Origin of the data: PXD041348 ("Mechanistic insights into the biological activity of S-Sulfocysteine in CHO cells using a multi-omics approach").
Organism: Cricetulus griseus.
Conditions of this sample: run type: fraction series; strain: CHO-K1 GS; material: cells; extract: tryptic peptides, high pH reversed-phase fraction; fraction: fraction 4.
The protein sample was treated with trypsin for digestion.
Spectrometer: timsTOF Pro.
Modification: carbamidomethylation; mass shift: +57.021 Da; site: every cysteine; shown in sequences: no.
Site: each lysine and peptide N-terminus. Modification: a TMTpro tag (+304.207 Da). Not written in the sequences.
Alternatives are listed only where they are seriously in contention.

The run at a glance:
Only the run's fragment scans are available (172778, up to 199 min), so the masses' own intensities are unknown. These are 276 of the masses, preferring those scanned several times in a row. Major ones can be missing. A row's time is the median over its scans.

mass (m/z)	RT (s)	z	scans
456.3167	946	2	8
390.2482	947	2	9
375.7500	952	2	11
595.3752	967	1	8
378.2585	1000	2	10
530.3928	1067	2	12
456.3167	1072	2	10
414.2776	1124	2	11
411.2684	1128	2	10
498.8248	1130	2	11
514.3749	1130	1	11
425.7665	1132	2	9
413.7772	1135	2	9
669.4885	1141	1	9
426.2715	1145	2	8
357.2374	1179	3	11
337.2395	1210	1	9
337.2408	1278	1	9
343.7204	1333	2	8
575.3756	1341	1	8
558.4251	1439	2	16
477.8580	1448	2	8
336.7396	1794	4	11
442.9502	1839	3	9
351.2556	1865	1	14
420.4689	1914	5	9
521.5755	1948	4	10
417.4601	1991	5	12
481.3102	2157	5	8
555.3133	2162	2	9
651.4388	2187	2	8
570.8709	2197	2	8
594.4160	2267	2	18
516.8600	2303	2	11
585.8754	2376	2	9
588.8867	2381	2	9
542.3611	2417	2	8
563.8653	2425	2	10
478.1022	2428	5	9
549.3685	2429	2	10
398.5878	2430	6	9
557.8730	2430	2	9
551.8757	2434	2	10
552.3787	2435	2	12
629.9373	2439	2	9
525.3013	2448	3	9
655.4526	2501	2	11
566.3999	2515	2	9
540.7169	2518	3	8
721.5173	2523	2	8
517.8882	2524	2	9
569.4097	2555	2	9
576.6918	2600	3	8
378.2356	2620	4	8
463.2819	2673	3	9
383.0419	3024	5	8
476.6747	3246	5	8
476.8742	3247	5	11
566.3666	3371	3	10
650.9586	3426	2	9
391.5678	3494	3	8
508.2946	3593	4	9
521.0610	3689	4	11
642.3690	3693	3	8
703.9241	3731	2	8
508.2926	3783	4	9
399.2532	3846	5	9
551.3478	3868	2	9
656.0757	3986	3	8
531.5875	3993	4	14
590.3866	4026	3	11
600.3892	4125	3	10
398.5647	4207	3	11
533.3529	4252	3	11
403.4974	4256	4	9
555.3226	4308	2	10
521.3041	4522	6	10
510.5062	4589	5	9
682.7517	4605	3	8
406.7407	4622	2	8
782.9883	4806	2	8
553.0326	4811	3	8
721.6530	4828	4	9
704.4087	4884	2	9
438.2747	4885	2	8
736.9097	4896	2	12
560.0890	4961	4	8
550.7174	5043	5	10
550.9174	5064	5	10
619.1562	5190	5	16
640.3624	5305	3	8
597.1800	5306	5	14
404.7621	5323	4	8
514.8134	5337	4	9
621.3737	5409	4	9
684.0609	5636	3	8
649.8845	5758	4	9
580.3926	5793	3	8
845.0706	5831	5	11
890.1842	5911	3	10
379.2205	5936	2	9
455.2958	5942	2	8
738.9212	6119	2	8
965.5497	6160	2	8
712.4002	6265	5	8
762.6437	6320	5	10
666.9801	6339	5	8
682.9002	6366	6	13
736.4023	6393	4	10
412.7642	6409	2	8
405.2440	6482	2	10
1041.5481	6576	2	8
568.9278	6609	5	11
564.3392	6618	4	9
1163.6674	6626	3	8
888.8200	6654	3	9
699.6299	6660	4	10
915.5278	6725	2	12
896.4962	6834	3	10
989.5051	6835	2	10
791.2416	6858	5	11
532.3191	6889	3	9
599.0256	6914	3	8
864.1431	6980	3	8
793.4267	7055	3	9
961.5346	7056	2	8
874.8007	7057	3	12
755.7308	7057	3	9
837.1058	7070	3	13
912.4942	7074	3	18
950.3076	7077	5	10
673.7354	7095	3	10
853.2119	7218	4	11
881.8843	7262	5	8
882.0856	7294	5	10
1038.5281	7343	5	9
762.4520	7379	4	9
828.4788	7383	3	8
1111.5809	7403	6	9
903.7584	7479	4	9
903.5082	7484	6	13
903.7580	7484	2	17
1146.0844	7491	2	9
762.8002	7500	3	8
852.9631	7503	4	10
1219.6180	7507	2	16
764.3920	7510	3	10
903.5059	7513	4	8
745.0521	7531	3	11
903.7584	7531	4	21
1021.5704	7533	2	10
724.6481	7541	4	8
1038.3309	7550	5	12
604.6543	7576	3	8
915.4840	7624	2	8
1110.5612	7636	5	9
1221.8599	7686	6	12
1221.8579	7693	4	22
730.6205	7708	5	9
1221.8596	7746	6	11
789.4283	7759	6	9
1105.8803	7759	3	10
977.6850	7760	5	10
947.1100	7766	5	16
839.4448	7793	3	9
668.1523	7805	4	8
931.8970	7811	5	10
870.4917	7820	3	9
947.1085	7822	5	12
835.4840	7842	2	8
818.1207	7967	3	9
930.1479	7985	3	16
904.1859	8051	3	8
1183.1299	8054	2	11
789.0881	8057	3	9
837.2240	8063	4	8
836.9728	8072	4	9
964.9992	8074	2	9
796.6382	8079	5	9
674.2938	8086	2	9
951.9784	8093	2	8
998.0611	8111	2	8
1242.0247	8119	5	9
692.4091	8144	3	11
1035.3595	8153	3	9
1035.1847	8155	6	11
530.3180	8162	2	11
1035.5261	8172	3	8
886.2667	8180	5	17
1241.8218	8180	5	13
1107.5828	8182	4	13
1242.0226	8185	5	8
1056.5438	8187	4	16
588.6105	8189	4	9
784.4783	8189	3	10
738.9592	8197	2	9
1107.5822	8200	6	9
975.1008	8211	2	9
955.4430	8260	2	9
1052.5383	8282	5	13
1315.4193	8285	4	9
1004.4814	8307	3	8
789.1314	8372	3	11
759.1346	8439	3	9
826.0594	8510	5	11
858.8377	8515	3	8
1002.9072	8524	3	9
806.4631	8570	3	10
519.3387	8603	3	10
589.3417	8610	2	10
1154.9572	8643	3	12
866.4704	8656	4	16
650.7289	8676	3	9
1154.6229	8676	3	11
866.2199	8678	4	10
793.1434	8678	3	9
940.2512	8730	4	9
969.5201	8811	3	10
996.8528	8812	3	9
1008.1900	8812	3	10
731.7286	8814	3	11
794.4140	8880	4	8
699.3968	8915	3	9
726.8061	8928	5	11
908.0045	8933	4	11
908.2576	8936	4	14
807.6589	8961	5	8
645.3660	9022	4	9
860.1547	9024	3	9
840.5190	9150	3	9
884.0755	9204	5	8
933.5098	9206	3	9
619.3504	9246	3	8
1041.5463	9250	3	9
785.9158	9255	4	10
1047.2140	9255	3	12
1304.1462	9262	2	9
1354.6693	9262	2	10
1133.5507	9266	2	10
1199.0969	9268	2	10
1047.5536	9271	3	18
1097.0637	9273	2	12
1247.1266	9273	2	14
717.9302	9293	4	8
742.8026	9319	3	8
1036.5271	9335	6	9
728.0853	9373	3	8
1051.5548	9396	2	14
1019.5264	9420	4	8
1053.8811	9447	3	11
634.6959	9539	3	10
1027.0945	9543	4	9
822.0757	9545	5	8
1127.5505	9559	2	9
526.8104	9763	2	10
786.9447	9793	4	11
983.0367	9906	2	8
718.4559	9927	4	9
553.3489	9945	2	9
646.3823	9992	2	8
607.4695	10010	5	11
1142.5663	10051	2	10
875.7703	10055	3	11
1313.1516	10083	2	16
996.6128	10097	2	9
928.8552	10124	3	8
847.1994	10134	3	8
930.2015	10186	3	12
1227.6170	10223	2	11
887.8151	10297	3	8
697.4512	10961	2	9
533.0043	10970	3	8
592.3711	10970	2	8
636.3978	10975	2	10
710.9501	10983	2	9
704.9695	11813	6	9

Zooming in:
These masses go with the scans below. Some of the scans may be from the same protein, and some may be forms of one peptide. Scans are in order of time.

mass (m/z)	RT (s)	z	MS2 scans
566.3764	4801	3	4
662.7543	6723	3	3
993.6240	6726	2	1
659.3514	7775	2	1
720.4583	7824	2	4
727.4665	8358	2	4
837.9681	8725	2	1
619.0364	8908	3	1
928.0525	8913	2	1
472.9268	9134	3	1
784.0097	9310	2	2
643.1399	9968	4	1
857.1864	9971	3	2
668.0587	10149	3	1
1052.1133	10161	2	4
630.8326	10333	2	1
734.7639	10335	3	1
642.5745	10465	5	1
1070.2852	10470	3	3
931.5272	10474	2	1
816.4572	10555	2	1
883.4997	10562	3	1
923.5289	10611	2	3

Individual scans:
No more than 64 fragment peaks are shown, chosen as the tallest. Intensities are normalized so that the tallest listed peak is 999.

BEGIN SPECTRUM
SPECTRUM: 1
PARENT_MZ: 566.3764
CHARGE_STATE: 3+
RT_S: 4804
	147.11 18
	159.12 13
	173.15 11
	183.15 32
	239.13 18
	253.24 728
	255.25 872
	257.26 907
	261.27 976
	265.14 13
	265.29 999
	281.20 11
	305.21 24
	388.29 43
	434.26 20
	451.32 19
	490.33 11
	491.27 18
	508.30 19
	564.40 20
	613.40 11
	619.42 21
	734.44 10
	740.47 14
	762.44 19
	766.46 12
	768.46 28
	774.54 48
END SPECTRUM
Peak labels: [(305.21, "whole tag"), (434.26, "b1"), (451.32, "y1"), (491.27, "b2"), (564.40, "y2"), (774.54, "y4")]
Match: EGKPLLK - strong

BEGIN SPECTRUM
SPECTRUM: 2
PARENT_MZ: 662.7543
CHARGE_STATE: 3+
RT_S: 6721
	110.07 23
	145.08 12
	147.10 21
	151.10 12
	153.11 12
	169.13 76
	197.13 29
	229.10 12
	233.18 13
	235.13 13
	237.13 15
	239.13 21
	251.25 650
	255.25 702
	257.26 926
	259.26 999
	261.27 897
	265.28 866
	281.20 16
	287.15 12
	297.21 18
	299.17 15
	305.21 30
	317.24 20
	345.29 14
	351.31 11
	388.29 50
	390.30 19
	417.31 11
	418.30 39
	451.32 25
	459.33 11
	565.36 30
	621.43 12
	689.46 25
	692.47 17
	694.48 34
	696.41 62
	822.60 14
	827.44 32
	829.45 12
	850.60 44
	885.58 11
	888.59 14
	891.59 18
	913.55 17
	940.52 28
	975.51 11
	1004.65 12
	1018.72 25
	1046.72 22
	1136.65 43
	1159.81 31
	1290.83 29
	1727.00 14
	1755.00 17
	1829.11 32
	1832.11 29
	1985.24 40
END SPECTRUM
Peak labels: [(305.21, "whole tag"), (390.30, "a1"), (418.30, "b1"), (451.32, "y1"), (565.36, "y2"), (822.60, "a2"), (827.44, "y4"), (850.60, "b2"), (940.52, "y5"), (1018.72, "a4"), (1046.72, "b4"), (1136.65, "y7"), (1159.81, "b5"), (1290.83, "b6")]
Match: IKPVLMMNK - strong

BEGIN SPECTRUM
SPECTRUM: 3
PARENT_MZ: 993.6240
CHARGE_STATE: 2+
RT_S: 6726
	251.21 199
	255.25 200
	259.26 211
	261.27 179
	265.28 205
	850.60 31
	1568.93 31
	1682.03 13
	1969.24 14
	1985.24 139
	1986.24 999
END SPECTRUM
Peak labels: [(850.60, "b2"), (1568.93, "y8"), (1986.24, "precursor")]
Match: IKPVLMMNK - strong

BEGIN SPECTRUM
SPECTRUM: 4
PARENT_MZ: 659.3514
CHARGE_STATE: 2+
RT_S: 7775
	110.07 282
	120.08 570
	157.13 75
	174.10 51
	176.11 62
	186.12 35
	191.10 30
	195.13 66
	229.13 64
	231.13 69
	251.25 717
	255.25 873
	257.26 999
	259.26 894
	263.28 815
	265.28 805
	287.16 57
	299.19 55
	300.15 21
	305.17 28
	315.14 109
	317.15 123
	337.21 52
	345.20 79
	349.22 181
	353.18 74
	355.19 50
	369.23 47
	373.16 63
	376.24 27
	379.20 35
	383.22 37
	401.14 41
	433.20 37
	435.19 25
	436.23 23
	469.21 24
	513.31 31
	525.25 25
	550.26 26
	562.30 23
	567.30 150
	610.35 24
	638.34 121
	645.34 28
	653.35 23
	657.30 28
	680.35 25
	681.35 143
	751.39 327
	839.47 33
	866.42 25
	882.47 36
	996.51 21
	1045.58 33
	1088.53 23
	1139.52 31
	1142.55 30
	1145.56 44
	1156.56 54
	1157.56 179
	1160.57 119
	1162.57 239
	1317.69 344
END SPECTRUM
Peak labels: [(120.08, "imm. F"), (436.23, "y3"), (567.30, "b2"), (610.35, "a3"), (638.34, "b3"), (680.35, "y5"), (751.39, "y6"), (866.42, "y7"), (882.47, "b5"), (996.51, "b6"), (1317.69, "precursor")]
Match: FDAIMNFR - moderate

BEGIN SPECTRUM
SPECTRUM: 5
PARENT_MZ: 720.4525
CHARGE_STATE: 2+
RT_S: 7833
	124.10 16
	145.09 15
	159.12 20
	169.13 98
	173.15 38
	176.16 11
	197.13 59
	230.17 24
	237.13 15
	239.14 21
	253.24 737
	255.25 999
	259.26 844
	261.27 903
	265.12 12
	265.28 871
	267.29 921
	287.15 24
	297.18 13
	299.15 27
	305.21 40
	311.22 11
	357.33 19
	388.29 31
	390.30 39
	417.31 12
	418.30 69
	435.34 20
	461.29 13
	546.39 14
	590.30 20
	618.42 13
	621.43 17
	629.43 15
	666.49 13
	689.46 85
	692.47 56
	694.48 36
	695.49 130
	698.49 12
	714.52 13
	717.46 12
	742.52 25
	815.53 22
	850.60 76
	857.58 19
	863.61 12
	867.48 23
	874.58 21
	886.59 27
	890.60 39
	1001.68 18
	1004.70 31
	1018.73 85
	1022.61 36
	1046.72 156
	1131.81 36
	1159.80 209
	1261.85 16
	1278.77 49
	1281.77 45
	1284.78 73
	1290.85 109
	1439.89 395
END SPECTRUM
Against scan 2, this peptide measures about 546.35 Da lighter. Shared peaks include scan 2's b1, b2, b4, b5 and b6. Moved by the same mass: scan 2's y7 to 590.30 (y5 here).
Peak labels: [(305.21, "whole tag"), (390.30, "a1"), (418.30, "b1"), (590.30, "y5"), (850.60, "b2"), (1018.73, "a4"), (1022.61, "y6"), (1046.72, "b4"), (1131.81, "a5"), (1159.80, "b5"), (1290.85, "b6"), (1439.89, "precursor")]
Match: IKPVLMM - moderate

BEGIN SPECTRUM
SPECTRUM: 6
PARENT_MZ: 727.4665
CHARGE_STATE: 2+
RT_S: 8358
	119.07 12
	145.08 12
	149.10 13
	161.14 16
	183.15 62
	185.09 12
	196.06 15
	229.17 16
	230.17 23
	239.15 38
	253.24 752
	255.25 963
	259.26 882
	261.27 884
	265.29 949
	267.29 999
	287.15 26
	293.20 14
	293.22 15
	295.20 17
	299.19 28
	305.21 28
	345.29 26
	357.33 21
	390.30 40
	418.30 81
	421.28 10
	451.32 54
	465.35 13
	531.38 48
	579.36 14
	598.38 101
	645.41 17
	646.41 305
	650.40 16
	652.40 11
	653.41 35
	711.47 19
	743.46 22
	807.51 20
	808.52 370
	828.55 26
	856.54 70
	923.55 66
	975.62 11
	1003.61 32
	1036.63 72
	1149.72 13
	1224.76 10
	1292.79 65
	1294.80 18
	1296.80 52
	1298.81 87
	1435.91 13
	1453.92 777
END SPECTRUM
Peak labels: [(305.21, "whole tag"), (390.30, "a1"), (418.30, "b1"), (451.32, "y1"), (531.38, "b2"), (598.38, "y2"), (646.41, "b3"), (711.47, "y3"), (743.46, "b4"), (808.52, "y4"), (828.55, "a5"), (856.54, "b5"), (923.55, "y5"), (975.62, "a6"), (1003.61, "b6"), (1036.63, "y6"), (1453.92, "precursor")]
Match: ILDPIFK - very strong

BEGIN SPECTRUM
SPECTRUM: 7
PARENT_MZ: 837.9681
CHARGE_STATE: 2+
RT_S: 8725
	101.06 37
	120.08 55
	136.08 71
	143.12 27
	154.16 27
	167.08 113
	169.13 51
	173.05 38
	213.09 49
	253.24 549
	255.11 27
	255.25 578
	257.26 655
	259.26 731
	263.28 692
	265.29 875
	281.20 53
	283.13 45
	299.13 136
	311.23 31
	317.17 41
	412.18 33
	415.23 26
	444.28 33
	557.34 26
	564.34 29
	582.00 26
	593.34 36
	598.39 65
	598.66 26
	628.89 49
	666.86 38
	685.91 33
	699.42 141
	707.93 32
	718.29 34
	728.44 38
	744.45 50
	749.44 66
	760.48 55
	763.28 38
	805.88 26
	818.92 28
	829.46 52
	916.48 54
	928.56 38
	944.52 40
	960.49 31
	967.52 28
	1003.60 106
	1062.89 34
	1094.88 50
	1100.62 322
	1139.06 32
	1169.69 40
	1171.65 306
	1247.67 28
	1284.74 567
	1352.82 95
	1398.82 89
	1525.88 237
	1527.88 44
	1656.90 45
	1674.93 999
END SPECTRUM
Peak labels: [(699.42, "b10++"), (760.48, "b3"), (829.46, "precursor-NH3++"), (928.56, "b5"), (1100.62, "b7"), (1171.65, "b8"), (1284.74, "b9"), (1525.88, "b11"), (1674.93, "precursor")]
Match: RWLPAGDALLQM - very strong

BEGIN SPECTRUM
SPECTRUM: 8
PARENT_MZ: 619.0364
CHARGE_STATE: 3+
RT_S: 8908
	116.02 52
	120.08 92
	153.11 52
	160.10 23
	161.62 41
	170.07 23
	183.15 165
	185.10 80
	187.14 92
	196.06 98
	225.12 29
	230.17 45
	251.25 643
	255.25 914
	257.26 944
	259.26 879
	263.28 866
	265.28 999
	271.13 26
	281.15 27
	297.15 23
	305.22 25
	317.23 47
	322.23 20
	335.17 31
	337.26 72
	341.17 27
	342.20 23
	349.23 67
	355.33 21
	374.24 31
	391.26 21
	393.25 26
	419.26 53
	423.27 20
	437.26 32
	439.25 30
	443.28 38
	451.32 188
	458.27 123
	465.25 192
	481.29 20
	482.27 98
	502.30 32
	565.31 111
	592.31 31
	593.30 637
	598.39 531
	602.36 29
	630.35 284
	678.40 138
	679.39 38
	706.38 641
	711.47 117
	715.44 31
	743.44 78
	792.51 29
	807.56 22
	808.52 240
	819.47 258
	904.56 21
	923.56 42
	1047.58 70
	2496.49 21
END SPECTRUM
Against scan 6, this peptide measures about 401.17 Da heavier. Shared peaks include that scan's y1, y2, y3, y4 and y5. Moved by the same mass: that scan's b1 to 819.47 (b4 here), b3 to 1047.58 (b6 here).
Peak labels: [(120.08, "imm. F"), (305.22, "whole tag"), (342.20, "internal ILD"), (437.26, "a1"), (439.25, "internal ILDP"), (451.32, "y1"), (465.25, "b1"), (565.31, "a2"), (593.30, "b2"), (598.39, "y2"), (678.40, "a3"), (706.38, "b3"), (711.47, "y3"), (808.52, "y4"), (819.47, "b4"), (923.56, "y5"), (1047.58, "b6")]
Match: CQLILDPIFK - very strong

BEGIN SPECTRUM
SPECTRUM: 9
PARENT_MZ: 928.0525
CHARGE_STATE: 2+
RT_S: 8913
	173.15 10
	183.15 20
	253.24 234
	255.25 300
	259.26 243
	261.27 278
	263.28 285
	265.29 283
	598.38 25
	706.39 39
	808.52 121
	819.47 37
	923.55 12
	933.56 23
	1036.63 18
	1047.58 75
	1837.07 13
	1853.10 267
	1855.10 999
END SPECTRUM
The same neutral mass as scan 8, in a different charge state and at about the same time. Shared peaks include that scan's b3, b4, b6, y2, y4 and y5.
Peak labels: [(598.38, "y2"), (706.39, "b3"), (808.52, "y4"), (819.47, "b4"), (923.55, "y5"), (1036.63, "y6"), (1047.58, "b6")]
Match: CQLILDPIFK - strong

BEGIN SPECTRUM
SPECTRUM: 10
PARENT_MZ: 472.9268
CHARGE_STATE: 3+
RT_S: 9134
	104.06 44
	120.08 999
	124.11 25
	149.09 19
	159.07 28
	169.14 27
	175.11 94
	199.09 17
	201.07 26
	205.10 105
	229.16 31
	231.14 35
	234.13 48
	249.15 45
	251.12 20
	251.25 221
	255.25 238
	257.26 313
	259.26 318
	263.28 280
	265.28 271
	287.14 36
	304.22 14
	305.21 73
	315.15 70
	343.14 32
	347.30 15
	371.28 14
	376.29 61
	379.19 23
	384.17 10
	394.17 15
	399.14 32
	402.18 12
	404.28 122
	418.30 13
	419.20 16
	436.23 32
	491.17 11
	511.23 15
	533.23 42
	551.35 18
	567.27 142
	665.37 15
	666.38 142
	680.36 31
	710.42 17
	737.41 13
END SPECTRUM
Peak labels: [(120.08, "imm. F"), (376.29, "a1"), (404.28, "b1"), (419.20, "y3-NH3"), (436.23, "y3"), (551.35, "b2"), (567.27, "y4"), (666.38, "b3"), (680.36, "y5"), (737.41, "b4")]
Match: VFDAIMNFR - very strong

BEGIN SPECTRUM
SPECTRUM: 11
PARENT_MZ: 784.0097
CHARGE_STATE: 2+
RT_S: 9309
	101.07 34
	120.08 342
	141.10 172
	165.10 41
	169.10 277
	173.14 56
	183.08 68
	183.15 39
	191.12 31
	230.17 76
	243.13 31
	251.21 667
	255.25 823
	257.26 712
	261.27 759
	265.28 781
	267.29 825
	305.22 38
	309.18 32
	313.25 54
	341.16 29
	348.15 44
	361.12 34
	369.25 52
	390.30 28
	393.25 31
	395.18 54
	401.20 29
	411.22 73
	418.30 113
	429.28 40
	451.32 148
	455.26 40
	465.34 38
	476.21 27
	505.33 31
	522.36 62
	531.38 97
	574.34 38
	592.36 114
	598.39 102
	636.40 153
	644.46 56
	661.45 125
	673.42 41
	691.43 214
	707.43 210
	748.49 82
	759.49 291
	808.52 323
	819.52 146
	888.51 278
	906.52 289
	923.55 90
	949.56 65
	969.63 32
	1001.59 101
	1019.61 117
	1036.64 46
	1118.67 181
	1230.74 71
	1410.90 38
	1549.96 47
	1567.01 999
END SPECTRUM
Relative to scan 6, the neutral mass is about 113.09 Da heavier. The peaks in common include that scan's b1, b2, y1, y2, y4, y5 and y6. Shifted by that mass: that scan's b3 to 759.49 (b4 here), b5 to 969.63 (b6 here).
Peak labels: [(120.08, "imm. F"), (305.22, "whole tag"), (390.30, "a1"), (418.30, "b1"), (451.32, "y1"), (531.38, "b2"), (598.39, "y2"), (644.46, "b3"), (759.49, "b4"), (808.52, "y4"), (906.52, "y5-NH3"), (923.55, "y5"), (969.63, "b6"), (1019.61, "y6-NH3"), (1036.64, "y6"), (1567.01, "precursor")]
Match: LILDPIFK - very strong

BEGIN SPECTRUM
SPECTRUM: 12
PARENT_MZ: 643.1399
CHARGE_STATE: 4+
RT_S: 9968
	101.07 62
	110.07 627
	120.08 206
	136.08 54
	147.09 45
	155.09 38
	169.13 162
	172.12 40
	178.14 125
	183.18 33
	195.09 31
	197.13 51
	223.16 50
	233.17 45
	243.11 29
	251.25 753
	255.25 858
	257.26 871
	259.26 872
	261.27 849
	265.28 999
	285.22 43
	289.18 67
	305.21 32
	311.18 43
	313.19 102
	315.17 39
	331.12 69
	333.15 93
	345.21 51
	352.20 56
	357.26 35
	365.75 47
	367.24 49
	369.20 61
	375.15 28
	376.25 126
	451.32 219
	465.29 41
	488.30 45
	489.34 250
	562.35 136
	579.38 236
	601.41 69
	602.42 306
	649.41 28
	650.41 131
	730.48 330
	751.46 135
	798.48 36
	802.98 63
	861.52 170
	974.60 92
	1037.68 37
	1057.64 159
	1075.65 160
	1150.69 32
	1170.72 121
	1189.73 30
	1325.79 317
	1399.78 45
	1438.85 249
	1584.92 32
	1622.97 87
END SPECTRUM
Peak labels: [(110.07, "imm. H"), (305.21, "whole tag"), (352.20, "internal TIH"), (376.25, "b1"), (451.32, "y1"), (465.29, "y6-H2O++"), (489.34, "b2"), (562.35, "y2-NH3"), (579.38, "y2"), (602.42, "b3"), (650.41, "y3"), (730.48, "b4"), (751.46, "y4"), (798.48, "y12++"), (802.98, "b12-H2O++"), (861.52, "b5"), (974.60, "b6"), (1057.64, "b7-H2O"), (1075.65, "b7"), (1170.72, "b8-H2O"), (1325.79, "b9"), (1622.97, "b12")]
Match: ALLQMITIHLPSPVTAQK - very strong

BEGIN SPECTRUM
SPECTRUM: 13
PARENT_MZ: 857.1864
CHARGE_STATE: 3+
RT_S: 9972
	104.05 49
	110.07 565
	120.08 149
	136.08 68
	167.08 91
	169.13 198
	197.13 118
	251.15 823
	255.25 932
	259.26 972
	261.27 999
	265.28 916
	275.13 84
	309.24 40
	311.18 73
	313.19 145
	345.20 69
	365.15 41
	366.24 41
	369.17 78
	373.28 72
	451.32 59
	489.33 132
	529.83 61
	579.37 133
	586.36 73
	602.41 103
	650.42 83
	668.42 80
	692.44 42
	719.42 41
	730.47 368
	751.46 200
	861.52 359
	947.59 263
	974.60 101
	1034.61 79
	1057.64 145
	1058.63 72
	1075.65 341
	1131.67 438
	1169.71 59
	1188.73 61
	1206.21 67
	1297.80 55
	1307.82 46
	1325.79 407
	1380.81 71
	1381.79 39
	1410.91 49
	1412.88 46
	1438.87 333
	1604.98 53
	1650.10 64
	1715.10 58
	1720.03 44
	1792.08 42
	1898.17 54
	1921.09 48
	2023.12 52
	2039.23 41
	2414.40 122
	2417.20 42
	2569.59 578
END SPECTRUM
Same neutral mass as scan 12, at another charge and at about the same time. Shared peaks include that scan's b5, b6, b7, b9, y1, y2, y3 and y4.
Peak labels: [(104.05, "imm. M"), (110.07, "imm. H"), (451.32, "y1"), (489.33, "b2"), (579.37, "y2"), (602.41, "b3"), (650.42, "y3"), (730.47, "b4"), (751.46, "y4"), (861.52, "b5"), (947.59, "y6"), (974.60, "b6"), (1034.61, "y7"), (1057.64, "b7-H2O"), (1058.63, "b7-NH3"), (1075.65, "b7"), (1131.67, "y8"), (1188.73, "b8"), (1297.80, "a9"), (1325.79, "b9"), (1381.79, "y10"), (1438.87, "b10"), (1720.03, "b13")]
Match: ALLQMITIHLPSPVTAQK - very strong

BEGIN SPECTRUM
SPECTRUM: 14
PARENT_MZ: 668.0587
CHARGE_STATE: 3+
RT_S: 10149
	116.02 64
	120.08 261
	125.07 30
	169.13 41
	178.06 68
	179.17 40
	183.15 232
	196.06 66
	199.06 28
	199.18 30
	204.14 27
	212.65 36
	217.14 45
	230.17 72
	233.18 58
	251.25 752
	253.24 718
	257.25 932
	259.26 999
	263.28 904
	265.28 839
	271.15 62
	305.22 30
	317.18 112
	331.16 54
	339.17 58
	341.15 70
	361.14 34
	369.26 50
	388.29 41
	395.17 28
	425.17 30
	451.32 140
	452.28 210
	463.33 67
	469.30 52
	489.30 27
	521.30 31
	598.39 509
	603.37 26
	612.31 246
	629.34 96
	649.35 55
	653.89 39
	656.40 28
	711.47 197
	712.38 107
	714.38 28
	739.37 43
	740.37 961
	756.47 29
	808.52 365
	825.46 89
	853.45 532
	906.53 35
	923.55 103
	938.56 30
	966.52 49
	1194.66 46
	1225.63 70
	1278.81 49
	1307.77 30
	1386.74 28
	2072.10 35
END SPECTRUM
Compared with scan 9, this peptide measures about 147.06 Da heavier. The peaks in common include scan 9's y2, y4 and y5. Moved by the same mass: that scan's b3 to 853.45 (b4 here), b6 to 1194.66 (b7 here).
Peak labels: [(120.08, "imm. F"), (451.32, "y1"), (452.28, "b1"), (598.39, "y2"), (612.31, "b2"), (711.47, "y3"), (712.38, "a3"), (740.37, "b3"), (808.52, "y4"), (825.46, "a4"), (853.45, "b4"), (923.55, "y5"), (1194.66, "b7")]
Match: FCQLILDPIFK - very strong

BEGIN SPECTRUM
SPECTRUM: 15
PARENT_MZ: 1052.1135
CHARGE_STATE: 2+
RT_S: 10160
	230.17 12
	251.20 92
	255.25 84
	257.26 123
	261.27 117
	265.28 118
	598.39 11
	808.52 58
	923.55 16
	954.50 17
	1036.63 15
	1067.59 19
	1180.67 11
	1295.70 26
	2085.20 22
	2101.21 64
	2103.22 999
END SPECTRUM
Compared with scan 14, the neutral mass is about 101.06 Da heavier. Recurring here: scan 14's y2, y4 and y5. Moved by the same mass: scan 14's b4 to 954.50 (b5 here), b7 to 1295.70 (b8 here).
Peak labels: [(598.39, "y2"), (808.52, "y4"), (923.55, "y5"), (954.50, "b5"), (1036.63, "y6"), (1067.59, "b6"), (1180.67, "b7"), (1295.70, "b8"), (2103.22, "precursor")]
Match: TFCQLILDPIFK - strong

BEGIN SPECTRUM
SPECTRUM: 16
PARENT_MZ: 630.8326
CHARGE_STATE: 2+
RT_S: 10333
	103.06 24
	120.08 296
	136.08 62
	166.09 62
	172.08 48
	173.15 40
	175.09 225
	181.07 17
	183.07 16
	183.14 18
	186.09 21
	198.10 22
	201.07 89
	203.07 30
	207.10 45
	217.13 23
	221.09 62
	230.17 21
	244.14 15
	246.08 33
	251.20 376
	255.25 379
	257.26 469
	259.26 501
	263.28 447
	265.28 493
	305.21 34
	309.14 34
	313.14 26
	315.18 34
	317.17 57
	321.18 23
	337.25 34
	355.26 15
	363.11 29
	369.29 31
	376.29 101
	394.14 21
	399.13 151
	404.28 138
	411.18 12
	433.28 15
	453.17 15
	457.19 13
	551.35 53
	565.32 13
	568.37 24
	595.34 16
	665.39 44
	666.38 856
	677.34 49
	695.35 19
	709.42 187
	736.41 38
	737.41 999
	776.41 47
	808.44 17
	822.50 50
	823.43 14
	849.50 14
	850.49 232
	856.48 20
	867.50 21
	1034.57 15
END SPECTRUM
Against scan 10, the neutral mass is about 156.11 Da lighter. The peaks in common include that scan's b1, b2, b3 and b4.
Peak labels: [(120.08, "imm. F"), (166.09, "y1"), (305.21, "whole tag"), (376.29, "a1"), (394.14, "y3-NH3"), (404.28, "b1"), (411.18, "y3"), (551.35, "b2"), (666.38, "b3"), (709.42, "a4"), (737.41, "b4"), (822.50, "a5"), (850.49, "b5")]
Match: VFDAIMNF - strong

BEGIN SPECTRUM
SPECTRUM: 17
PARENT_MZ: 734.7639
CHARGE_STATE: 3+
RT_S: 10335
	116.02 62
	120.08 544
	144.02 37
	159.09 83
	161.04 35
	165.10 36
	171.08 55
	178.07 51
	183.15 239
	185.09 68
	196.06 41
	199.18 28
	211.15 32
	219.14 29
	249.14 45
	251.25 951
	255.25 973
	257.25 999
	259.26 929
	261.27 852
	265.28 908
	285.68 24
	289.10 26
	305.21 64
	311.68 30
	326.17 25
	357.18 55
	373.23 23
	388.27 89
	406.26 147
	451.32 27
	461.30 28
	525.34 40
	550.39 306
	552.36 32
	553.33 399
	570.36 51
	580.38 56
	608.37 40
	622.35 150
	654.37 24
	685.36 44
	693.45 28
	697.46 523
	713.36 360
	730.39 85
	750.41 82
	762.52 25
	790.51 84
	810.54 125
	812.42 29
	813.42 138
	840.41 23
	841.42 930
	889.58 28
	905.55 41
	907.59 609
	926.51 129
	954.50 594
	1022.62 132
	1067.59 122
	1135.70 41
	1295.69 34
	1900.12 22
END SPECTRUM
Against scan 15, this peptide measures about 99.06 Da heavier. The peaks in common include that scan's b5, b6 and b8. Moved by the same mass: scan 15's y2 to 697.46 (y3 here), y4 to 907.59 (y5 here), y5 to 1022.62 (y6 here), y6 to 1135.70 (y7 here).
Peak labels: [(120.08, "imm. F"), (305.21, "whole tag"), (326.17, "internal LDP"), (406.26, "b1"), (525.34, "a2"), (550.39, "y2"), (553.33, "b2"), (685.36, "a3"), (697.46, "y3"), (713.36, "b3"), (790.51, "internal PIFK"), (810.54, "y4"), (813.42, "a4"), (841.42, "b4"), (907.59, "y5"), (926.51, "a5"), (954.50, "b5"), (1022.62, "y6"), (1067.59, "b6"), (1135.70, "y7"), (1295.69, "b8")]
Match: TFCQLILDPIFKV - very strong

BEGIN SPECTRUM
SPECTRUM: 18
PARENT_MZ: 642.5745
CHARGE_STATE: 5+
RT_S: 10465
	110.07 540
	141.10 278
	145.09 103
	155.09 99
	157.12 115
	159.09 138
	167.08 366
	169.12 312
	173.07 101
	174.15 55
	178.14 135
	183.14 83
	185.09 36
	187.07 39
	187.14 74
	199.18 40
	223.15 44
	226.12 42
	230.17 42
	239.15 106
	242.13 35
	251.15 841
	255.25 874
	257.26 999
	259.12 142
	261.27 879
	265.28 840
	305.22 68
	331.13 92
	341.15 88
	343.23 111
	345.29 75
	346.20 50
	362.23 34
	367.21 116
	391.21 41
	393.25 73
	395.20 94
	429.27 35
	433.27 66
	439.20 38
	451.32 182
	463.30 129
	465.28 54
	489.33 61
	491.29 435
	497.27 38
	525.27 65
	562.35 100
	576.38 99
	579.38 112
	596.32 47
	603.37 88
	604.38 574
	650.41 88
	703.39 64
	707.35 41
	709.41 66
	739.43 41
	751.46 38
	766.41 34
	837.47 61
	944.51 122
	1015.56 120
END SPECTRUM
Compared with scan 13, this peptide measures about 639.30 Da heavier. Shared peaks include scan 13's y1, y2, y3 and y4.
Peak labels: [(110.07, "imm. H"), (226.12, "internal PAG"), (305.22, "whole tag"), (451.32, "y1"), (463.30, "a1"), (491.29, "b1"), (497.27, "internal PVTAQ"), (525.27, "internal PAGDAL"), (562.35, "y2-NH3"), (576.38, "a2"), (579.38, "y2"), (604.38, "b2"), (650.41, "y3"), (739.43, "y11-NH3++"), (751.46, "y4"), (944.51, "b6"), (1015.56, "b7")]
Match: WLPAGDALLQMITIHLPSPVTAQK - strong

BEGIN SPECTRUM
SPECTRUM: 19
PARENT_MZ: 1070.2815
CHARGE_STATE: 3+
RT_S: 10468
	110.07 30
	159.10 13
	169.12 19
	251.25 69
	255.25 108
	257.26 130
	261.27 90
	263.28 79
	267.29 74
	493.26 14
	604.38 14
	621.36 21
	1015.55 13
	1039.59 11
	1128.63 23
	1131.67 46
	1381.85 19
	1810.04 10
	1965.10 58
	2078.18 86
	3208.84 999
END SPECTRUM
Against scan 13, the neutral mass is about 639.29 Da heavier. Recurring here: scan 13's y8. Moved by the same mass: that scan's b2 to 1128.63 (b8 here), b9 to 1965.10 (b15 here), b10 to 2078.18 (b16 here).
Peak labels: [(110.07, "imm. H"), (604.38, "b2"), (1015.55, "b7"), (1039.59, "b16++"), (1128.63, "b8"), (1131.67, "y8"), (1810.04, "b14-H2O"), (1965.10, "b15"), (2078.18, "b16"), (3208.84, "precursor")]
Match: WLPAGDALLQMITIHLPSPVTAQK - weak

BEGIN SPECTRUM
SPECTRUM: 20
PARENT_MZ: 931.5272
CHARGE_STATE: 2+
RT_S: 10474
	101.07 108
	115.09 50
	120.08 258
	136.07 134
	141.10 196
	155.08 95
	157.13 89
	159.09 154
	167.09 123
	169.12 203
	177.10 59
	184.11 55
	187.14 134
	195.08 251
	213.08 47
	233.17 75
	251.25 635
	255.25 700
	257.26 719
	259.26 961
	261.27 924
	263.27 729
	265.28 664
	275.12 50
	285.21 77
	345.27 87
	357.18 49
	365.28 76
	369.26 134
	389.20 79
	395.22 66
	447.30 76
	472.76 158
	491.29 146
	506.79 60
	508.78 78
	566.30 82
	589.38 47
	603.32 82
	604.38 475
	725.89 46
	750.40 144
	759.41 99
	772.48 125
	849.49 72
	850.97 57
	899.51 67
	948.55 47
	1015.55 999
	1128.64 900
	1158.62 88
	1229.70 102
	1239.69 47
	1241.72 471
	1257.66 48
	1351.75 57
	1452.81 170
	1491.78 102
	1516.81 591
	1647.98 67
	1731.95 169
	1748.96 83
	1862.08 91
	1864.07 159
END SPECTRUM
Against scan 18, this peptide measures about 1346.80 Da lighter. The peaks in common include scan 18's b1, b2 and b7.
Peak labels: [(159.09, "imm. W"), (357.18, "internal GDAL"), (491.29, "b1"), (603.32, "y5-H2O"), (604.38, "b2"), (1015.55, "b7"), (1128.64, "b8"), (1241.72, "b9"), (1452.81, "b11-CH4SO"), (1516.81, "b11")]
Match: WLPAGDALLQM(ox)ITI - very strong

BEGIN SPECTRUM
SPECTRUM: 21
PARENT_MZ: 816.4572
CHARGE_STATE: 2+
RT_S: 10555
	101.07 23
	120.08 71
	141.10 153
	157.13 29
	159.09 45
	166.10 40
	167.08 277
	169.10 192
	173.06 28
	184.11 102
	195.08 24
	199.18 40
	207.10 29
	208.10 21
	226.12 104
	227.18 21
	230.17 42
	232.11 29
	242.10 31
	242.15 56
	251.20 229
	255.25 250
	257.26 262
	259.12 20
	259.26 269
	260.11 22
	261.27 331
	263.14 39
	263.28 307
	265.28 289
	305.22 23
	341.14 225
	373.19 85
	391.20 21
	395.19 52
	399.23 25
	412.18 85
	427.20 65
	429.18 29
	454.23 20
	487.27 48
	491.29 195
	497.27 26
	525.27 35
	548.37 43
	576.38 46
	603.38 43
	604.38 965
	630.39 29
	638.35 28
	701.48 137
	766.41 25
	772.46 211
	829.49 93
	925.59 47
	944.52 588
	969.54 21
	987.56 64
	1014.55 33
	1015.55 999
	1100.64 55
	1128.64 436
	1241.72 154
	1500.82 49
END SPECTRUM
Against scan 18, this peptide measures about 1576.94 Da lighter. The peaks in common include that scan's b1, b2, b6 and b7.
Peak labels: [(199.18, "internal LL-CO"), (226.12, "internal PAG"), (227.18, "internal LL"), (232.11, "internal QM-CO"), (242.15, "internal LQ"), (260.11, "internal QM"), (263.14, "y2"), (341.14, "internal PAGD"), (373.19, "y3-H2O"), (391.20, "y3"), (412.18, "internal PAGDA"), (491.29, "b1"), (525.27, "internal PAGDAL"), (576.38, "a2"), (604.38, "b2"), (772.46, "b4"), (829.49, "b5"), (944.52, "b6"), (987.56, "a7"), (1015.55, "b7"), (1100.64, "a8"), (1128.64, "b8"), (1241.72, "b9"), (1500.82, "b11")]
Match: WLPAGDALLQMI - very strong

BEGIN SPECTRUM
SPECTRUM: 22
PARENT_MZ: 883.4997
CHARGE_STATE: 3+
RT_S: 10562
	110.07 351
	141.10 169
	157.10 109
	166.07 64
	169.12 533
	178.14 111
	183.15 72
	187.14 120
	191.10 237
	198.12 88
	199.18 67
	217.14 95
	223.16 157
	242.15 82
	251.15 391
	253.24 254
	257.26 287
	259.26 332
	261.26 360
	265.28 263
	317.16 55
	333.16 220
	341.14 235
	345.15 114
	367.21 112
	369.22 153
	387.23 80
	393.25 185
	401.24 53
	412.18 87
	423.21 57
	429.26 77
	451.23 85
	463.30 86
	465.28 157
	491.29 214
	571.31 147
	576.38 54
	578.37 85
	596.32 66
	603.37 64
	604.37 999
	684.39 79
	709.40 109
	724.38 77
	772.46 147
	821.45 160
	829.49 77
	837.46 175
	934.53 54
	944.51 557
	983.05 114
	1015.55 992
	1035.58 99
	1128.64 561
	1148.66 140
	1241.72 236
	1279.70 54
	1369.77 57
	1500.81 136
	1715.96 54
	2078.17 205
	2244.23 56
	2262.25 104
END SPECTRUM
Against scan 18, this peptide measures about 560.36 Da lighter. The peaks in common include scan 18's b1, b2, b6 and b7. Shifted by that mass: that scan's y4 to 191.10 (y2 here).
Peak labels: [(110.07, "imm. H"), (191.10, "y2"), (341.14, "internal PAGD"), (387.23, "y4"), (412.18, "internal PAGDA"), (463.30, "a1"), (465.28, "internal ITIH"), (491.29, "b1"), (571.31, "y6"), (576.38, "a2"), (604.37, "b2"), (684.39, "y7"), (772.46, "b4"), (821.45, "y8"), (829.49, "b5"), (934.53, "y9"), (944.51, "b6"), (983.05, "b15++"), (1015.55, "b7"), (1035.58, "y10"), (1128.64, "b8"), (1148.66, "y11"), (1241.72, "b9"), (1279.70, "y12"), (1369.77, "b10"), (1500.81, "b11"), (2078.17, "b16"), (2244.23, "b18-H2O"), (2262.25, "b18")]
Match: WLPAGDALLQMITIHLPSPVTA - very strong

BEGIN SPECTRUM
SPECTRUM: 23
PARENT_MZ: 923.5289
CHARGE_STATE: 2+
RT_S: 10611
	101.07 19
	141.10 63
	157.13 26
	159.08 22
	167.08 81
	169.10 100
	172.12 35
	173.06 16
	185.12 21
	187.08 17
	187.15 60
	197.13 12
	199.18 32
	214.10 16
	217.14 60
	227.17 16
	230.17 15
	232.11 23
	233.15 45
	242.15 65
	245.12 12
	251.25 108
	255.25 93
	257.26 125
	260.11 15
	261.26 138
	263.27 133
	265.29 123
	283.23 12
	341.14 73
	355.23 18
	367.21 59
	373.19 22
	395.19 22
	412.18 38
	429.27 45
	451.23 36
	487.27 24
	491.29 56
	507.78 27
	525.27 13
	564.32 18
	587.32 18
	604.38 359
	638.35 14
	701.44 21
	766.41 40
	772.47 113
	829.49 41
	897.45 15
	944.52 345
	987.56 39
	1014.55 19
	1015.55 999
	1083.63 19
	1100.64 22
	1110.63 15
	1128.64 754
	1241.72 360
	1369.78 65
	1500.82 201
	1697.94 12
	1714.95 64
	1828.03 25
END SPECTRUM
Compared with scan 20, the neutral mass is about 16.00 Da lighter. Shared peaks include scan 20's b1, b2, b7, b8 and b9. Moved by the same mass: scan 20's b11 to 1500.82.
Peak labels: [(101.07, "imm. Q"), (199.18, "internal LL-CO"), (227.17, "internal LL"), (233.15, "y2"), (242.15, "internal LQ"), (341.14, "internal PAGD"), (355.23, "internal LLQ"), (373.19, "internal LQM"), (412.18, "internal PAGDA"), (491.29, "b1"), (525.27, "internal PAGDAL"), (587.32, "y5-H2O"), (604.38, "b2"), (772.47, "b4"), (829.49, "b5"), (944.52, "b6"), (987.56, "a7"), (1015.55, "b7"), (1100.64, "a8"), (1110.63, "b8-H2O"), (1128.64, "b8"), (1241.72, "b9"), (1369.78, "b10"), (1500.82, "b11"), (1714.95, "b13")]
Match: WLPAGDALLQMITI - very strong

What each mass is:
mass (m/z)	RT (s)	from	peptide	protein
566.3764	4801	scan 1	EGKPLLK	EEF2
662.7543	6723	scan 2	IKPVLMMNK	EEF2
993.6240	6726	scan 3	IKPVLMMNK	EEF2
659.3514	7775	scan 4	FDAIMNFR (uncertain)	a variant or close relative of EEF2, if the peptide is right
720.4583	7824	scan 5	IKPVLMM (uncertain)	EEF2, if the peptide is right
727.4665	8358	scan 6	ILDPIFK	EEF2
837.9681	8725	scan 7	RWLPAGDALLQM	EEF2
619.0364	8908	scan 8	CQLILDPIFK	EEF2
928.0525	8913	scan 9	CQLILDPIFK	EEF2
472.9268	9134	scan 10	VFDAIMNFR	a variant or close relative of EEF2
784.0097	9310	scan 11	LILDPIFK	EEF2
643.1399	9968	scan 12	ALLQMITIHLPSPVTAQK	EEF2
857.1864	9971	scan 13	ALLQMITIHLPSPVTAQK	EEF2
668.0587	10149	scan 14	FCQLILDPIFK	EEF2
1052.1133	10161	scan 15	TFCQLILDPIFK	EEF2
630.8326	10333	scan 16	VFDAIMNF	a variant or close relative of EEF2
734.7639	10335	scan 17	TFCQLILDPIFKV	EEF2
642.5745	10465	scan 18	WLPAGDALLQMITIHLPSPVTAQK	EEF2
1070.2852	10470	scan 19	WLPAGDALLQMITIHLPSPVTAQK (uncertain)	EEF2, if the peptide is right
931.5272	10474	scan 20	WLPAGDALLQM(ox)ITI	EEF2
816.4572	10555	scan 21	WLPAGDALLQMI	EEF2
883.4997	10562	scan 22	WLPAGDALLQMITIHLPSPVTA	EEF2
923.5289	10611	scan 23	WLPAGDALLQMITI	EEF2

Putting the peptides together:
- Scans 1, 2, 3, 6, 7, 8, 9, 10, 11, 12, 13, 14, 15, 16, 17, 18, 20, 21, 22 and 23: 16 peptides of Elongation factor 2 (EEF2, P09445) or of its close relatives. Scans 4, 5 and 19 may belong here too.